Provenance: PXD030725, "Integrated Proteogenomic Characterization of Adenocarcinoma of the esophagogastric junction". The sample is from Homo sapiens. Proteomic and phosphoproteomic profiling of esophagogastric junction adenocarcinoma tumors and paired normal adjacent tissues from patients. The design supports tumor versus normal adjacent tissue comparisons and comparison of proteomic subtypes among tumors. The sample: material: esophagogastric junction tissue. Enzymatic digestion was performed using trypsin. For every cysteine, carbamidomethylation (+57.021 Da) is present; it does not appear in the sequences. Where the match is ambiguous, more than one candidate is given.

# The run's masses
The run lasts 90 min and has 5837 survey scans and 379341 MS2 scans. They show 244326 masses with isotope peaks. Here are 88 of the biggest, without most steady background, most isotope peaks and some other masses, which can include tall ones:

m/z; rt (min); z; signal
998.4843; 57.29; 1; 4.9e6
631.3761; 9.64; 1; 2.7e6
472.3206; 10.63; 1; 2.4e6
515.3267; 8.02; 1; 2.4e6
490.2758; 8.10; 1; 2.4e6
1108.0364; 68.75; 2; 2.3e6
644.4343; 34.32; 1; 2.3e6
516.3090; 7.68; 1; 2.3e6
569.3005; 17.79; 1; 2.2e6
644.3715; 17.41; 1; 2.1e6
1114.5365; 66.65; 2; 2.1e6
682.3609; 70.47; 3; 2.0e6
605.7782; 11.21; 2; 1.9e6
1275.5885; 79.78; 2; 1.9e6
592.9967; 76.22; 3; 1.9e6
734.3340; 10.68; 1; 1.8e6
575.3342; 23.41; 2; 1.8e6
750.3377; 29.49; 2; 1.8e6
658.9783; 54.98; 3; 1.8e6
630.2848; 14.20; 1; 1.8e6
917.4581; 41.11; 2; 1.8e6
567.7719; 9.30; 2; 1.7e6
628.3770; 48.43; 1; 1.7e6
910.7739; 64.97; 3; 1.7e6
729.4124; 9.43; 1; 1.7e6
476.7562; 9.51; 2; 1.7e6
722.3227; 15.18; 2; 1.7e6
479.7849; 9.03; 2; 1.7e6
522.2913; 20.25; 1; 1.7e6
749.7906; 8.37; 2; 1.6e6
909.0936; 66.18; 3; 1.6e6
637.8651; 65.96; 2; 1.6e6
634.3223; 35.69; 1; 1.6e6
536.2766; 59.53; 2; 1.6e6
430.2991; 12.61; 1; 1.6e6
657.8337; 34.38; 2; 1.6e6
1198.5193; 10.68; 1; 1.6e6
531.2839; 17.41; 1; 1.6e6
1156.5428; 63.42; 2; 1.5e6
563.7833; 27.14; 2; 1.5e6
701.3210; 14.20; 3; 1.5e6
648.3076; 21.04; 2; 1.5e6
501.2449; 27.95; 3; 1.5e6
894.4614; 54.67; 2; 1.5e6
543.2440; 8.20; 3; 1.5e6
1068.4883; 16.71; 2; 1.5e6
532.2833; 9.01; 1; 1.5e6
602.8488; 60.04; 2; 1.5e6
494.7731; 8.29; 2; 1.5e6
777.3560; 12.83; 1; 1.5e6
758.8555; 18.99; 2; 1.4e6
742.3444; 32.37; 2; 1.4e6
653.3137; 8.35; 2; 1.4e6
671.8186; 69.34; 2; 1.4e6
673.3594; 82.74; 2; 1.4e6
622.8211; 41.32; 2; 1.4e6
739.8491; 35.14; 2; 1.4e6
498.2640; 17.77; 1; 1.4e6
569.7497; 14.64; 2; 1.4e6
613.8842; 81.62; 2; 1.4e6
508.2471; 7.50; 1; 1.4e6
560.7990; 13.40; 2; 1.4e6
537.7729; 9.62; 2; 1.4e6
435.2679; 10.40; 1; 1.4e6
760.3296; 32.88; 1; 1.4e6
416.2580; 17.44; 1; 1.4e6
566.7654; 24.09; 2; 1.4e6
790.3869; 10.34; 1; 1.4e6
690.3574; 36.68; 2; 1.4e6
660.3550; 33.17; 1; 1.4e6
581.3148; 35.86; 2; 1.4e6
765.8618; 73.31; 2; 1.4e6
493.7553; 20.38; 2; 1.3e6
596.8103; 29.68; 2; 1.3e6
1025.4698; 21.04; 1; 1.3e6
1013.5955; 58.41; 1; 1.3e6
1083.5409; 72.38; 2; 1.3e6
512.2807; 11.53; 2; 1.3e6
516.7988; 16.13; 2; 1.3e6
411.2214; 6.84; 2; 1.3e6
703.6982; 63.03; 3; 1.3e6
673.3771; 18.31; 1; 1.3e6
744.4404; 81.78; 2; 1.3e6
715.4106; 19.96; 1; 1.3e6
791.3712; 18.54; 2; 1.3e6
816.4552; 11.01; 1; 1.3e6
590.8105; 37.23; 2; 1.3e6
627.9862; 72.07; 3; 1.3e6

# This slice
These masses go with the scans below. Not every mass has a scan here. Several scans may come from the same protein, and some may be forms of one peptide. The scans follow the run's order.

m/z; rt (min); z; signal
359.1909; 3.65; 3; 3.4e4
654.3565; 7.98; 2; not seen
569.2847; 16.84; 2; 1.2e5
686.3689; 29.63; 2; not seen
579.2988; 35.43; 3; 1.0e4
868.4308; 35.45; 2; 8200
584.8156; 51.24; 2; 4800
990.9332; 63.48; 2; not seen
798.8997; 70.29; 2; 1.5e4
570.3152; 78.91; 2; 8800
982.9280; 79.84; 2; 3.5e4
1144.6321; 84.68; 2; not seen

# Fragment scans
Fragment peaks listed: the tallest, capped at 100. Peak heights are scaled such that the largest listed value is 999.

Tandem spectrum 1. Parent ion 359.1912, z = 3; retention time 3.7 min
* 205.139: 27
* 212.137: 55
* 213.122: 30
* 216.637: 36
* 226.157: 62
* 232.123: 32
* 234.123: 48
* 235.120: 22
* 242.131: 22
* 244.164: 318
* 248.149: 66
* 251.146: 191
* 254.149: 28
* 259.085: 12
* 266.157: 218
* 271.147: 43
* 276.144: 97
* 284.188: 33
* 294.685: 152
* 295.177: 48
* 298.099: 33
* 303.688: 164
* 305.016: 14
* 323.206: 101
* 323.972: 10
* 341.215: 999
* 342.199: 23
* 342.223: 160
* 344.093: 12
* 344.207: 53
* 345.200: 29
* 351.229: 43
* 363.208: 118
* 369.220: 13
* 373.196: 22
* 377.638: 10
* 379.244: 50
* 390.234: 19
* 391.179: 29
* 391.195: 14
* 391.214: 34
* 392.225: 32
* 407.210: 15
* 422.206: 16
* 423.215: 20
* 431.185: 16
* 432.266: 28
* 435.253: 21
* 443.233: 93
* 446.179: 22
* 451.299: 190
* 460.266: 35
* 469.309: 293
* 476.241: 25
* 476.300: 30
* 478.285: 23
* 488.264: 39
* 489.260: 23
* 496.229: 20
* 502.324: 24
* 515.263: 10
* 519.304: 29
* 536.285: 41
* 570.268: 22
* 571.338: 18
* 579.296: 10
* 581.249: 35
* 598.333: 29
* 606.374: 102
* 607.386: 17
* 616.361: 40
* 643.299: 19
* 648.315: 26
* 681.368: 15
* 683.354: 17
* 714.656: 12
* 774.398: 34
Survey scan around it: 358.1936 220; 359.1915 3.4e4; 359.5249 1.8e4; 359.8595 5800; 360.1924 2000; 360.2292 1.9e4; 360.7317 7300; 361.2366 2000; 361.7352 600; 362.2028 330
What each peak is: 244.164 y2+ | 341.215 b3+ | 478.285 b4+ | 226.157 y2-H2O+ | 323.206 b3-H2O+ | 460.266 b4-H2O+
Suggested sequence: VIQHCPPPK, probability 0.60
From: Inactive tyrosine-protein kinase transmembrane receptor ROR1 (ROR1, Q01973), if the peptide is right

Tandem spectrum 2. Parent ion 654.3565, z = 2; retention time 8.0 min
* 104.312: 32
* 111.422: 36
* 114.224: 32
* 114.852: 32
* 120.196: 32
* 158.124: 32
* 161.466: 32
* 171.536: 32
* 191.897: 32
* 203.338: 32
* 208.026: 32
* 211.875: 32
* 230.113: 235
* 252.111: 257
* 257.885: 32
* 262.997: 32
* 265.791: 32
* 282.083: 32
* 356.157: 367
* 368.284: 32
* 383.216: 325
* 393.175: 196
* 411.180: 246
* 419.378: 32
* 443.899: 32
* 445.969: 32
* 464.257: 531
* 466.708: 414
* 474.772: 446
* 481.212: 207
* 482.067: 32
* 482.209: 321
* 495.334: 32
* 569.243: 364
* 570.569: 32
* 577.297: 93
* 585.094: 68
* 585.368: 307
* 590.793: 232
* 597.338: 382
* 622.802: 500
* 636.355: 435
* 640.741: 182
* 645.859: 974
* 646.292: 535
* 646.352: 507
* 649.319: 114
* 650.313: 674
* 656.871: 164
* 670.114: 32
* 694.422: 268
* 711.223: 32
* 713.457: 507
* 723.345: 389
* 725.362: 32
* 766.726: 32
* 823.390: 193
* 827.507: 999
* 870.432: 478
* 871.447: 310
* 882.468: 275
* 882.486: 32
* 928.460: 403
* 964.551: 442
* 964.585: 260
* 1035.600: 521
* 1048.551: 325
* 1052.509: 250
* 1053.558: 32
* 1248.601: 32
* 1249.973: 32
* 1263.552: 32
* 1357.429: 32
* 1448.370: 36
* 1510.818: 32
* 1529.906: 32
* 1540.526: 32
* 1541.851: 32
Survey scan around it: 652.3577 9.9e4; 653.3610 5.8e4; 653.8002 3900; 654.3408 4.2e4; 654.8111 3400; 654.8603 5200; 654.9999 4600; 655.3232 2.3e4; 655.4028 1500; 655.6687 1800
What each peak is: 585.368 y5+ | 713.457 y6+ | 827.507 y7+ | 964.551 y8+ | 1035.600 y9+ | 597.338 y11++ | 481.212 b5+ | 723.345 b7+ | 230.113 SAA internal
Suggested sequence: NSAAHNKPSLIR, probability 0.99
From: Cullin-associated NEDD8-dissociated protein 1 (CAND1, Q86VP6)

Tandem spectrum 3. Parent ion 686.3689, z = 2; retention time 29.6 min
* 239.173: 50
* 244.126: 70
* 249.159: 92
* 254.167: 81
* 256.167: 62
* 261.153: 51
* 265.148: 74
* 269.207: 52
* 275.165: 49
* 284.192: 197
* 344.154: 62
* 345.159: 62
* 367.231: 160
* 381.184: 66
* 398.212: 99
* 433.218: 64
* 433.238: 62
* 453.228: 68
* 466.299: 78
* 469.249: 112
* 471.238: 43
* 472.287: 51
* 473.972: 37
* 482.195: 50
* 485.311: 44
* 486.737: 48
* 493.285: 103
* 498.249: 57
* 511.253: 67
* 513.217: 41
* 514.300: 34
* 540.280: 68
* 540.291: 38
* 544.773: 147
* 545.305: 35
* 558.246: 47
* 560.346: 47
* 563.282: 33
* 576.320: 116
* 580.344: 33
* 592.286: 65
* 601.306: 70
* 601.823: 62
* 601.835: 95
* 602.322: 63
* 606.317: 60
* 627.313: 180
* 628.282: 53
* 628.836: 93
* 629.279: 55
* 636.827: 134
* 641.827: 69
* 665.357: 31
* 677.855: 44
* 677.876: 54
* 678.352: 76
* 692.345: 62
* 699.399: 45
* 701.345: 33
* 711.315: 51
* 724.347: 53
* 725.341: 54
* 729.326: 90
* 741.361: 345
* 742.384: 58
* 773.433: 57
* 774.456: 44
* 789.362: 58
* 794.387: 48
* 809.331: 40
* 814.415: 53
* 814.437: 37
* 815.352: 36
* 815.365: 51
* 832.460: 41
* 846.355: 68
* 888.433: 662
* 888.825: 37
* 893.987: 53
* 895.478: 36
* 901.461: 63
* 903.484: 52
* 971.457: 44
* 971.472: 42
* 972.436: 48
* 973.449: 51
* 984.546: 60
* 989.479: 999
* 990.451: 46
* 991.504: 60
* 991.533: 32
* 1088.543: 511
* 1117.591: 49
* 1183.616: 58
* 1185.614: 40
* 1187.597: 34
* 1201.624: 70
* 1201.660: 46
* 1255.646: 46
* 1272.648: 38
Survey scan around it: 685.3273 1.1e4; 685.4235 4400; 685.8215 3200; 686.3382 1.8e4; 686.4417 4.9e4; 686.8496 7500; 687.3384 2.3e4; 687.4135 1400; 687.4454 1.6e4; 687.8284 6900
What each peak is: 261.153 y2+ | 398.212 y3+ | 469.249 y4+ | 540.291 y5+ | 627.313 y6+ | 741.361 y7+ | 888.433 y8+ | 989.479 y9+ | 1088.543 y10+ | 544.773 y10++ | 1201.624 y11+ | 601.306 y11++ | 1272.648 y12+ | 636.827 y12++ | 284.192 b3+ | 832.460 b8+ | 903.484 b9+ | 244.126 y2-NH3+ | 381.184 y3-NH3+ | 724.347 y7-NH3+ | 971.472 y9-H2O+ | 972.436 y9-NH3+ | 486.737 y9-NH3++ | 1183.616 y11-H2O+ | 1255.646 y12-NH3+ | 466.299 b5-H2O+ | 814.437 b8-H2O+ | 677.855 precursor-NH3++ | 344.154 NSAA internal
Suggested sequence: VALVTFNSAAHNK, probability 0.99
From: Cullin-associated NEDD8-dissociated protein 1 (CAND1, Q86VP6)

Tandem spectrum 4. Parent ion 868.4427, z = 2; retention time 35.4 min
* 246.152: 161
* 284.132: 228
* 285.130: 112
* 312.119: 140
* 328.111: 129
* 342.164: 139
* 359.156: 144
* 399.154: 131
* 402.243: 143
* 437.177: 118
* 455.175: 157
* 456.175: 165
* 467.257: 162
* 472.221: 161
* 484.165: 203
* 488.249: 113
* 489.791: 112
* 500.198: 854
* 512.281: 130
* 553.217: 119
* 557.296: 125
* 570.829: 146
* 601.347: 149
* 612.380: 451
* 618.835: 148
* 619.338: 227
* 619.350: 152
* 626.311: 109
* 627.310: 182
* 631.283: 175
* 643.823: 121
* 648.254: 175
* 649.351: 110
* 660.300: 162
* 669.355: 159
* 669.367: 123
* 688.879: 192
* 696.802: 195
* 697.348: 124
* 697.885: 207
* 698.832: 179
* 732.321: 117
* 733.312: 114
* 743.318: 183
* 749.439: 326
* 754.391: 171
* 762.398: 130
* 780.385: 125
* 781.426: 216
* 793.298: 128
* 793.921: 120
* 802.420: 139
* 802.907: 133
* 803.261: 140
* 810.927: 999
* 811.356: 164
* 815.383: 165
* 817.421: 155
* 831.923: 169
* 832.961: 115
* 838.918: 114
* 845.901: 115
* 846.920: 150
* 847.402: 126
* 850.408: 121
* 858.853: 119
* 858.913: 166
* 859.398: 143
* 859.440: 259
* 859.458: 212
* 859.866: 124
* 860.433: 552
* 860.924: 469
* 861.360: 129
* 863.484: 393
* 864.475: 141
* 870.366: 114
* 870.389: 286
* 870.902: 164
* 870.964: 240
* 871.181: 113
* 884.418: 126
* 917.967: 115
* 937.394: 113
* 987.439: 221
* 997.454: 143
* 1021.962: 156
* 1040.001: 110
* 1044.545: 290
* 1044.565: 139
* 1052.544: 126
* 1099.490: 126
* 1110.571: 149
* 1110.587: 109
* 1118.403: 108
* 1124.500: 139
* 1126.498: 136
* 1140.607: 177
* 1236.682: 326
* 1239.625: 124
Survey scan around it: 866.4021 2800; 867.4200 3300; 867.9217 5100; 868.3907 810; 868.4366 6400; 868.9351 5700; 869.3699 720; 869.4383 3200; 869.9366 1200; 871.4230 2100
What each peak is: 246.152 y2+ | 402.243 y4+ | 612.380 y6+ | 749.439 y7+ | 863.484 y8+ | 1236.682 y11+ | 618.835 y11++ | 669.367 y12++ | 697.885 y13++ | 762.398 y14++ | 810.927 y15++ | 399.154 b4+ | 500.198 b5+ | 987.439 b9+ | 1124.500 b10+ | 688.879 y13-H2O++ | 802.420 y15-NH3++ | 859.440 precursor-H2O++ | 488.249 PYIN internal
Suggested sequence: DPEGTPYINHPIGVAR, probability 0.99
From: Guanosine-3',5'-bis(diphosphate) 3'-pyrophosphohydrolase MESH1 (HDDC3, Q8N4P3)

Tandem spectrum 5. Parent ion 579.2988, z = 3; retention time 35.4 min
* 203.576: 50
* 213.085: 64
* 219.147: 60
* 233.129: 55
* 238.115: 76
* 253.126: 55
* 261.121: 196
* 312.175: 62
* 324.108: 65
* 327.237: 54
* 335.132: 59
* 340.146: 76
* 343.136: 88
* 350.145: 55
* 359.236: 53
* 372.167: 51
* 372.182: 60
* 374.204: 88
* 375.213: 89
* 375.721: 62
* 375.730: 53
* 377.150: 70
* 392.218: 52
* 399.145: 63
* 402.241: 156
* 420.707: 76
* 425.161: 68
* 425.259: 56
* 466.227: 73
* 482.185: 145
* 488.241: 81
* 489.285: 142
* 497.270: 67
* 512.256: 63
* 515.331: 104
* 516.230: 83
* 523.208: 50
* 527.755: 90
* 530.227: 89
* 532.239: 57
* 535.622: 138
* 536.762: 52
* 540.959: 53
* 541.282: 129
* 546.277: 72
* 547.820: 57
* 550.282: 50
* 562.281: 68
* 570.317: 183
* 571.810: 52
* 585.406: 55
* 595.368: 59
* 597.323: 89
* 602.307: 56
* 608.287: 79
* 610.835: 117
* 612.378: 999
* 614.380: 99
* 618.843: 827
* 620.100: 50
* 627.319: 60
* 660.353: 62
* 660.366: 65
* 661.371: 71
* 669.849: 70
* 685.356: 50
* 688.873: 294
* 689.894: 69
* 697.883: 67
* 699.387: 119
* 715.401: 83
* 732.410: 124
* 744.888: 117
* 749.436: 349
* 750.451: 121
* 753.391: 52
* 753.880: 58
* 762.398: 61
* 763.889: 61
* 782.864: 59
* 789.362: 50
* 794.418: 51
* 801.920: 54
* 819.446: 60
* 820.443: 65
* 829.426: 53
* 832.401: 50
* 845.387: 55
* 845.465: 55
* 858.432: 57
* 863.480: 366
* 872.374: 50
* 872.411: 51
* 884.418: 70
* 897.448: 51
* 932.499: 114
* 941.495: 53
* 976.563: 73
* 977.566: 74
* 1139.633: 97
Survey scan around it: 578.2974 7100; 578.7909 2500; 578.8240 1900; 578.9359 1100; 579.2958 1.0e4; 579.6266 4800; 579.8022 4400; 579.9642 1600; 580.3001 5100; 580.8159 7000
The same neutral mass as scan 4, at another charge and at about the same time. Recurring here: that scan's b4+, y4+, y6+, y7+, y8+, y11++, y13++ and y14++.
What each peak is: 402.241 y4+ | 515.331 y5+ | 612.378 y6+ | 749.436 y7+ | 863.480 y8+ | 976.563 y9+ | 1139.633 y10+ | 570.317 y10++ | 618.843 y11++ | 697.883 y13++ | 762.398 y14++ | 213.085 b2+ | 399.145 b4+ | 732.410 y7-NH3+ | 660.366 y12-H2O++ | 688.873 y13-H2O++ | 753.391 y14-H2O++ | 753.880 y14-NH3++ | 801.920 y15-H2O++ | 482.185 b5-H2O+ | 233.129 PY-CO internal | 261.121 PY internal | 374.204 PYI internal | 977.566 y9+ M+1
Suggested sequence: DPEGTPYINHPIGVAR, probability 0.99
From: Guanosine-3',5'-bis(diphosphate) 3'-pyrophosphohydrolase MESH1 (HDDC3, Q8N4P3)

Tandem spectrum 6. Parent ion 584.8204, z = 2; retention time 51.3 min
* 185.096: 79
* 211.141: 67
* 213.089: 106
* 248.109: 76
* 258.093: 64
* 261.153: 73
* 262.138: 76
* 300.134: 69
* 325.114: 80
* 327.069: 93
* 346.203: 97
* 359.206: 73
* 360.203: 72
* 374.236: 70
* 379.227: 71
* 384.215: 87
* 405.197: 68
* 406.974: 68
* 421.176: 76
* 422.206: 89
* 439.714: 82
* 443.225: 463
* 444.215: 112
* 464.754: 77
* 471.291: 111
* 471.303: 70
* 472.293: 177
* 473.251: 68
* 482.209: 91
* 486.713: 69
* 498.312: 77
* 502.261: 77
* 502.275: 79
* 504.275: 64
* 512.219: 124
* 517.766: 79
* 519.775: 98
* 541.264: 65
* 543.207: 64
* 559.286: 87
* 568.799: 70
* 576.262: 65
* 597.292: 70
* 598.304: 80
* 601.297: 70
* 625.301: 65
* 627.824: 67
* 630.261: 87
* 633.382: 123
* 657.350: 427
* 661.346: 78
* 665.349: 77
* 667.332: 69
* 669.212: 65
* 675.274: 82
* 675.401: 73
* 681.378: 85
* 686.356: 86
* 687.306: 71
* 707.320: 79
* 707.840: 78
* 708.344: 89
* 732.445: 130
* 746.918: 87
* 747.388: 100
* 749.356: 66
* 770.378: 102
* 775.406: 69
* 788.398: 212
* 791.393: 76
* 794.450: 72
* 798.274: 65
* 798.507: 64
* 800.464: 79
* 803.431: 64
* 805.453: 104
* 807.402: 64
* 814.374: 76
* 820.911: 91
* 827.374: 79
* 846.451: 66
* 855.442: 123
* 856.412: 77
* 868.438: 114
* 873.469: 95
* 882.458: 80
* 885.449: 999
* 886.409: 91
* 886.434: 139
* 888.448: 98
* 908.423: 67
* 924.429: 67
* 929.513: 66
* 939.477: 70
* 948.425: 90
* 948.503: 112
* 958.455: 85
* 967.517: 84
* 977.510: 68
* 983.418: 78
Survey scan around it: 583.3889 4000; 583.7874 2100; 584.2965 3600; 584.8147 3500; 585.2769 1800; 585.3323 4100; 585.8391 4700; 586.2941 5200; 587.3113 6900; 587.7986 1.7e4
What each peak is: 261.153 y2+ | 374.236 y3+ | 471.291 y4+ | 657.350 y6+ | 788.398 y7+ | 885.449 y8+ | 443.225 y8++ | 770.378 y7-H2O+ | 300.134 PMA internal
Suggested sequence: IGIPMADPINK, probability 0.98
From: Inactive tyrosine-protein kinase transmembrane receptor ROR1 (ROR1, Q01973)

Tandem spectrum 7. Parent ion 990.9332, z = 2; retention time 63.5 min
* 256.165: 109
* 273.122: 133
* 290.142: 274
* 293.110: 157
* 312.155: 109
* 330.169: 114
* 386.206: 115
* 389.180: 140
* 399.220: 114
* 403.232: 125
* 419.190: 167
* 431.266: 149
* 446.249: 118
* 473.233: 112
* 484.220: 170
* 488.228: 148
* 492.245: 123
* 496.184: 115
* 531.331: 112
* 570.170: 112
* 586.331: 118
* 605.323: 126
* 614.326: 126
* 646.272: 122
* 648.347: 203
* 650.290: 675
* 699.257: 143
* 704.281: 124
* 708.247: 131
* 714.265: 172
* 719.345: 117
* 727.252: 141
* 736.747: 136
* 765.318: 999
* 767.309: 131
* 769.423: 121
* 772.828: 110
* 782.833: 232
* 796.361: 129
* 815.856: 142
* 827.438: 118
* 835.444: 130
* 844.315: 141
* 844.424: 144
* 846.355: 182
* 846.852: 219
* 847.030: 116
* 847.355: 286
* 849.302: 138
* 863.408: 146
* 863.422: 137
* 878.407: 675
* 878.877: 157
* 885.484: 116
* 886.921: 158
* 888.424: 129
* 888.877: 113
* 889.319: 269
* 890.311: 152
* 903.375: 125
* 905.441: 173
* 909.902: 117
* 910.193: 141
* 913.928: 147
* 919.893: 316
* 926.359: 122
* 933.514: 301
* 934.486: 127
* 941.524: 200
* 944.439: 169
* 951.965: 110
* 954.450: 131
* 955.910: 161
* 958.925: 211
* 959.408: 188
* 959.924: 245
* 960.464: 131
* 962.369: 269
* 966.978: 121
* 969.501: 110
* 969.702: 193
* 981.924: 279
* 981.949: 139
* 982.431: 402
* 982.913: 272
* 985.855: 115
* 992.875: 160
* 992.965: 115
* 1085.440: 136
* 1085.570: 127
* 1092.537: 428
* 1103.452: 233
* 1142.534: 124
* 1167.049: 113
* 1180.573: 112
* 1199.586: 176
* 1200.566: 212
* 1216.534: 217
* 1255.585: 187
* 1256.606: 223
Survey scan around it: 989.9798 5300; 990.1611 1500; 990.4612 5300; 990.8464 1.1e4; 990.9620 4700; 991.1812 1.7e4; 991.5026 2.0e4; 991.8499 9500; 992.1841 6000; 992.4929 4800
What each peak is: 290.142 y2+ | 403.232 y3+ | 650.290 y5+ | 765.318 y6+ | 878.407 y7+ | 1092.537 y9+ | 1255.585 y10+ | 846.355 y13++ | 919.893 y14++ | 419.190 b4+ | 889.319 b7+ | 1103.452 b9+ | 1216.534 b10+ | 273.122 y2-NH3+ | 386.206 y3-NH3+ | 772.828 y12-H2O++ | 708.247 b6-H2O+ | 1085.440 b9-H2O+ | 958.925 precursor-CH4SO++ | 981.924 precursor-H2O++ | 982.431 precursor-NH3++ | 846.852 y13++ M+1 | 847.355 y13++ M+2
Suggested sequence: AAFECM(ox)YTLLDSCLDR, probability 0.99
From: Cullin-associated NEDD8-dissociated protein 1 (CAND1, Q86VP6)

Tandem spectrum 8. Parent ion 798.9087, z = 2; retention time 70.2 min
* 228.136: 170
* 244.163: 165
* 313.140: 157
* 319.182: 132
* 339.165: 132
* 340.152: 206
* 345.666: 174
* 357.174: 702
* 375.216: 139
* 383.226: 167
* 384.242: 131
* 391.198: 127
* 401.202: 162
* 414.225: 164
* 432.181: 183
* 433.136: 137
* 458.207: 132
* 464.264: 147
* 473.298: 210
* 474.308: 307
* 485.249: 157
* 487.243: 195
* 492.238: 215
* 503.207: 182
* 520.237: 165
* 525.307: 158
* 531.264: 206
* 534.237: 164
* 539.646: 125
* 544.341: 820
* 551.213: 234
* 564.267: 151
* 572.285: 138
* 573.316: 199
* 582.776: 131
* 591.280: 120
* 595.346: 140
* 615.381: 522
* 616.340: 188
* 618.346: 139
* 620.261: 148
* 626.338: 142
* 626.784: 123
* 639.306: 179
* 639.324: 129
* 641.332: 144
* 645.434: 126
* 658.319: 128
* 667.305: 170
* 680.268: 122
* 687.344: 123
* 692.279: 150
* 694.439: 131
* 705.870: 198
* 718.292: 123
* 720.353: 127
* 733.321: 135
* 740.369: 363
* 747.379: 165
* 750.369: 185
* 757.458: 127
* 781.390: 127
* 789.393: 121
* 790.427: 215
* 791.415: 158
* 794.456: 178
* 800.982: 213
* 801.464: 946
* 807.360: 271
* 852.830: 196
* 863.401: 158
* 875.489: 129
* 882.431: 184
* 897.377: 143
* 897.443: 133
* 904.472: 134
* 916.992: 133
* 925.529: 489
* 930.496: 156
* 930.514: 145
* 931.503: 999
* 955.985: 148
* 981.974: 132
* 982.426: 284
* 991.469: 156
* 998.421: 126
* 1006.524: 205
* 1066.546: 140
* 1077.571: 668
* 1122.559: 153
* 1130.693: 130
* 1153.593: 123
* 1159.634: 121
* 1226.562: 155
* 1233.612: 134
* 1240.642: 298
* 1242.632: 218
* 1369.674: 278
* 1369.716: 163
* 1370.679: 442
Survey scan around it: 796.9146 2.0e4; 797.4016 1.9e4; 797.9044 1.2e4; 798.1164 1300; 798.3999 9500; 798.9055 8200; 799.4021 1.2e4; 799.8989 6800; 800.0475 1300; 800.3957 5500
What each peak is: 544.341 y5+ | 615.381 y6+ | 801.464 y7+ | 930.496 y8+ | 1077.571 y9+ | 1240.642 y10+ | 1369.674 y11+ | 228.136 b2+ | 357.174 b3+ | 520.237 b4+ | 667.305 b5+ | 982.426 b7+ | 740.369 y12-H2O++ | 339.165 b3-H2O+ | 340.152 b3-NH3+ | 503.207 b4-NH3+ | 1370.679 y11+ M+1
Suggested sequence: VQEYFEWAAQVVK, probability 0.99
From: Guanosine-3',5'-bis(diphosphate) 3'-pyrophosphohydrolase MESH1 (HDDC3, Q8N4P3)

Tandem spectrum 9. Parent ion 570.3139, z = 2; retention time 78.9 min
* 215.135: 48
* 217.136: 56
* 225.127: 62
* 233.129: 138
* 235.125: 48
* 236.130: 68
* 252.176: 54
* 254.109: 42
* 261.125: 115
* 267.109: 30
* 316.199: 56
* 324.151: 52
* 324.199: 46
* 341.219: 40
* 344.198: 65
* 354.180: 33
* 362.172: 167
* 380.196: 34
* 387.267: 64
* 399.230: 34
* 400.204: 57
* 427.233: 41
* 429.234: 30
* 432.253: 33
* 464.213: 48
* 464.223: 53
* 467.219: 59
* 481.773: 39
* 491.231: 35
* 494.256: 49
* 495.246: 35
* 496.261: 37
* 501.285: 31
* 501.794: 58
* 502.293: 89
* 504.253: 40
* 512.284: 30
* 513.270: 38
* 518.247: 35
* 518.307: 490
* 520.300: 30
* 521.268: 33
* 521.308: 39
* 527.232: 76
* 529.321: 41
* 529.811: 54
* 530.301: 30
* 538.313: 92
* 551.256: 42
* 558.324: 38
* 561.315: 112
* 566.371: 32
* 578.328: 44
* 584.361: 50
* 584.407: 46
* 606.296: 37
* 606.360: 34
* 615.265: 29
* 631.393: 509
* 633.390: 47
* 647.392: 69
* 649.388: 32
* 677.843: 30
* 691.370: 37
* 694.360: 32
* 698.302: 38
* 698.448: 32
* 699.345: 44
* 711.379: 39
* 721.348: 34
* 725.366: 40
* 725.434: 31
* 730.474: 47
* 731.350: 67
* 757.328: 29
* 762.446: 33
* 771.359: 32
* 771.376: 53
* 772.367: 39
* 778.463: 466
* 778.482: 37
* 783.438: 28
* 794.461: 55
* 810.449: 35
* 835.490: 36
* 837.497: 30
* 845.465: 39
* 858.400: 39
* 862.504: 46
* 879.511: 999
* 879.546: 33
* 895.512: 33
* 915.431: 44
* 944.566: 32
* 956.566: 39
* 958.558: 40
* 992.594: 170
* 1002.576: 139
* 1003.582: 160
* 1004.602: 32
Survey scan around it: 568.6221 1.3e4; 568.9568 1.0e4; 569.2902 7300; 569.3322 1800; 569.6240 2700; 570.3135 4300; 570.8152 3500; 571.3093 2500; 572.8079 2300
What each peak is: 387.267 y3+ | 518.307 y4+ | 631.393 y5+ | 316.199 y5++ | 778.463 y6+ | 879.511 y7+ | 992.594 y8+ | 261.125 b2+ | 362.172 b3+ | 501.285 y4-NH3+ | 491.231 b4-H2O+ | 558.324 b5-CH4SO+ | 233.129 a2+ | 561.315 precursor-H2O++ | 344.198 MLV internal
Suggested sequence: M(ox)LTFLMLVR, probability 0.99
From: Cullin-associated NEDD8-dissociated protein 1 (CAND1, Q86VP6)

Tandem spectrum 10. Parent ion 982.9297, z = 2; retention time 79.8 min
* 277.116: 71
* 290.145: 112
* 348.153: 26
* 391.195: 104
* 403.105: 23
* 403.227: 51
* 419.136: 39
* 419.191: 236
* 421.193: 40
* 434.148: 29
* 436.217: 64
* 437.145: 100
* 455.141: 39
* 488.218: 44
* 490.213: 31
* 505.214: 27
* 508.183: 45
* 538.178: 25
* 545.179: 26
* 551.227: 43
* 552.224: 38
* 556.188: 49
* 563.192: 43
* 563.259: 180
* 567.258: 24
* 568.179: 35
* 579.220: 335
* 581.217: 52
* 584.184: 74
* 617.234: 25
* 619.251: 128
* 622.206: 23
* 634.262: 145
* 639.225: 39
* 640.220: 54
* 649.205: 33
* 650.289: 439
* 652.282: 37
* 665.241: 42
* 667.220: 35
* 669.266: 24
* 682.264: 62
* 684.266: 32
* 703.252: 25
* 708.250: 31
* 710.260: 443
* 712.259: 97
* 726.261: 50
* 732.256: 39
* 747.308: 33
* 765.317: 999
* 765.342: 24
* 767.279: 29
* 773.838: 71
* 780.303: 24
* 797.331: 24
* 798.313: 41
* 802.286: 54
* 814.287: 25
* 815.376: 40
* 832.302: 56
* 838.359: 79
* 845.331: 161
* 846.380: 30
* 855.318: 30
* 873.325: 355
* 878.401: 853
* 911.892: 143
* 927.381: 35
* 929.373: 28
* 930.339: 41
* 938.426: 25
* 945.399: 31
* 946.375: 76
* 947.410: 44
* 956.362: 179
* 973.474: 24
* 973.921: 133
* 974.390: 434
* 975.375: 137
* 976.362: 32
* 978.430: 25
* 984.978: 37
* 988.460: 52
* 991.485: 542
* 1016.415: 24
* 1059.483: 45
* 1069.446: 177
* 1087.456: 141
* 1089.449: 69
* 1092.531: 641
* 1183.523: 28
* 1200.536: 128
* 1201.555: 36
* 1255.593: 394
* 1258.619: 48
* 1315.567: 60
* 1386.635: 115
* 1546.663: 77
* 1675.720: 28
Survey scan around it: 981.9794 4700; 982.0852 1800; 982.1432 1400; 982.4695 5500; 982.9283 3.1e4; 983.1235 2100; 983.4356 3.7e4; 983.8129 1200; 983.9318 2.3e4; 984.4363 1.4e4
Relative to scan 7, this peptide measures about 16.01 Da lighter. The peaks in common include that scan's b4+, y3+, y5+, y6+, y7+, y9+ and y10+. Moved by the same mass, divided by the ion's charge: scan 7's b7+ to 873.325, b9+ to 1087.456, b10+ to 1200.536, y13++ to 838.359, y14++ to 911.892.
What each peak is: 403.227 y3+ | 563.259 y4+ | 650.289 y5+ | 765.317 y6+ | 878.401 y7+ | 991.485 y8+ | 1092.531 y9+ | 1255.593 y10+ | 1386.635 y11+ | 1546.663 y12+ | 773.838 y12++ | 838.359 y13++ | 911.892 y14++ | 947.410 y15++ | 419.191 b4+ | 579.220 b5+ | 710.260 b6+ | 873.325 b7+ | 1087.456 b9+ | 1200.536 b10+ | 1315.567 b11+ | 1675.720 b14+ | 747.308 y6-H2O+ | 973.474 y8-H2O+ | 855.318 b7-H2O+ | 956.362 b8-H2O+ | 1069.446 b9-H2O+ | 391.195 a4+ | 551.227 a5+ | 682.264 a6+ | 845.331 a7+ | 973.921 precursor-H2O++ | 277.116 FE internal | 348.153 AFE internal | 419.136 FEC-H2O internal | 437.145 FEC internal | 455.141 CMY internal | 508.183 AFEC internal | 556.188 CMYT internal | 584.184 ECMY internal
Suggested sequence: AAFECMYTLLDSCLDR, probability 0.99
From: Cullin-associated NEDD8-dissociated protein 1 (CAND1, Q86VP6)

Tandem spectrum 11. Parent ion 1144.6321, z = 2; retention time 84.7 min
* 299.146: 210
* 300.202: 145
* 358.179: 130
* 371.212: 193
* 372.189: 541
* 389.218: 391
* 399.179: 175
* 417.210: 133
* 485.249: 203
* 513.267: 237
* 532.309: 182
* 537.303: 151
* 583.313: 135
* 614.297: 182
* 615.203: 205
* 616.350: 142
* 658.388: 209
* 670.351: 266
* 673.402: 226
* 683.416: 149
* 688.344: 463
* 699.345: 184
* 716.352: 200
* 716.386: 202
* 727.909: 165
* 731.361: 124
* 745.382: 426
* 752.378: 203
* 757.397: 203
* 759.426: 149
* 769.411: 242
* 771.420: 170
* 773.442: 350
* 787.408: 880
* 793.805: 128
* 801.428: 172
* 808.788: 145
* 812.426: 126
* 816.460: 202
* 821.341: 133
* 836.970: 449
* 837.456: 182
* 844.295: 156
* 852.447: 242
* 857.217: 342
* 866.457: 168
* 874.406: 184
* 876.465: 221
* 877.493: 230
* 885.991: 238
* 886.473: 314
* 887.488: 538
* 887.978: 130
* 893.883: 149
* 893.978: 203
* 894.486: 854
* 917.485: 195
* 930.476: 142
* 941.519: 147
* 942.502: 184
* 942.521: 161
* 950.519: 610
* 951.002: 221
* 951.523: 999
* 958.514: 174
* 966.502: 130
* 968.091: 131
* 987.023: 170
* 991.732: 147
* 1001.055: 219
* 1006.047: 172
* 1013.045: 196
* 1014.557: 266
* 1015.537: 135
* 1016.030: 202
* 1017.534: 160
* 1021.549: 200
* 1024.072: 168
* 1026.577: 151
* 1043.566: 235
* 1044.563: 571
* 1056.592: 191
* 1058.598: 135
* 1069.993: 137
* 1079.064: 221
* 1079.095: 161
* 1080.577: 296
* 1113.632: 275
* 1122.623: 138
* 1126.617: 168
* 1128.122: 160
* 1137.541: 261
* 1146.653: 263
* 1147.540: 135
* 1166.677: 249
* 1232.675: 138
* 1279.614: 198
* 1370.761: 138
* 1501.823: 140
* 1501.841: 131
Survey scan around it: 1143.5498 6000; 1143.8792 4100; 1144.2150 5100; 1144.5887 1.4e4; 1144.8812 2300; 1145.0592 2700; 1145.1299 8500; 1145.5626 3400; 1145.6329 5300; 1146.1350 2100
What each peak is: 389.218 y3+ | 616.350 y5+ | 745.382 y6+ | 1232.675 y10+ | 1501.841 y13+ | 688.344 b7+ | 787.408 b8+ | 886.473 b9+ | 1056.592 b11+ | 836.970 b16++ | 893.978 b17++ | 950.519 b18++ | 1043.566 b19++ | 1079.095 b20++ | 958.514 y18-NH3++ | 1014.557 y19-H2O++ | 583.313 b6-H2O+ | 670.351 b7-H2O+ | 769.411 b8-H2O+ | 1166.677 b12-H2O+ | 941.519 b18-H2O++ | 759.426 a8+ | 485.249 NIWA internal
Suggested sequence: EIISSASVVGLKPYVENIWAL, probability 0.99
From: Cullin-associated NEDD8-dissociated protein 1 (CAND1, Q86VP6)

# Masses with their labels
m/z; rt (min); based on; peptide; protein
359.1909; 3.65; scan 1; VIQHCPPPK (uncertain); ROR1, if the peptide is right
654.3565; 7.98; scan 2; NSAAHNKPSLIR; CAND1
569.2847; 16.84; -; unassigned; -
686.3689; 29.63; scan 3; VALVTFNSAAHNK; CAND1
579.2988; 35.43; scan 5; DPEGTPYINHPIGVAR; HDDC3
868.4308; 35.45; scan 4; DPEGTPYINHPIGVAR; HDDC3
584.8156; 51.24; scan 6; IGIPMADPINK; ROR1
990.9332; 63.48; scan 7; AAFECM(ox)YTLLDSCLDR; CAND1
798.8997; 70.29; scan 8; VQEYFEWAAQVVK; HDDC3
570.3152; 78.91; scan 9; M(ox)LTFLMLVR; CAND1
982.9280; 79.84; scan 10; AAFECMYTLLDSCLDR; CAND1
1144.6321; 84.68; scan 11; EIISSASVVGLKPYVENIWAL; CAND1

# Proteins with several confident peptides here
- Scans 2, 3, 7, 9, 10 and 11: 5 peptides of Cullin-associated NEDD8-dissociated protein 1 (CAND1, Q86VP6). These scans cover residues 915-935, 1025-1042, 1084-1099 and 1121-1129 of its 1230 residues.
- Scans 4, 5 and 8: 2 peptides of Guanosine-3',5'-bis(diphosphate) 3'-pyrophosphohydrolase MESH1 (HDDC3, Q8N4P3). These scans cover residues 26-41 and 143-155 of its 179 residues.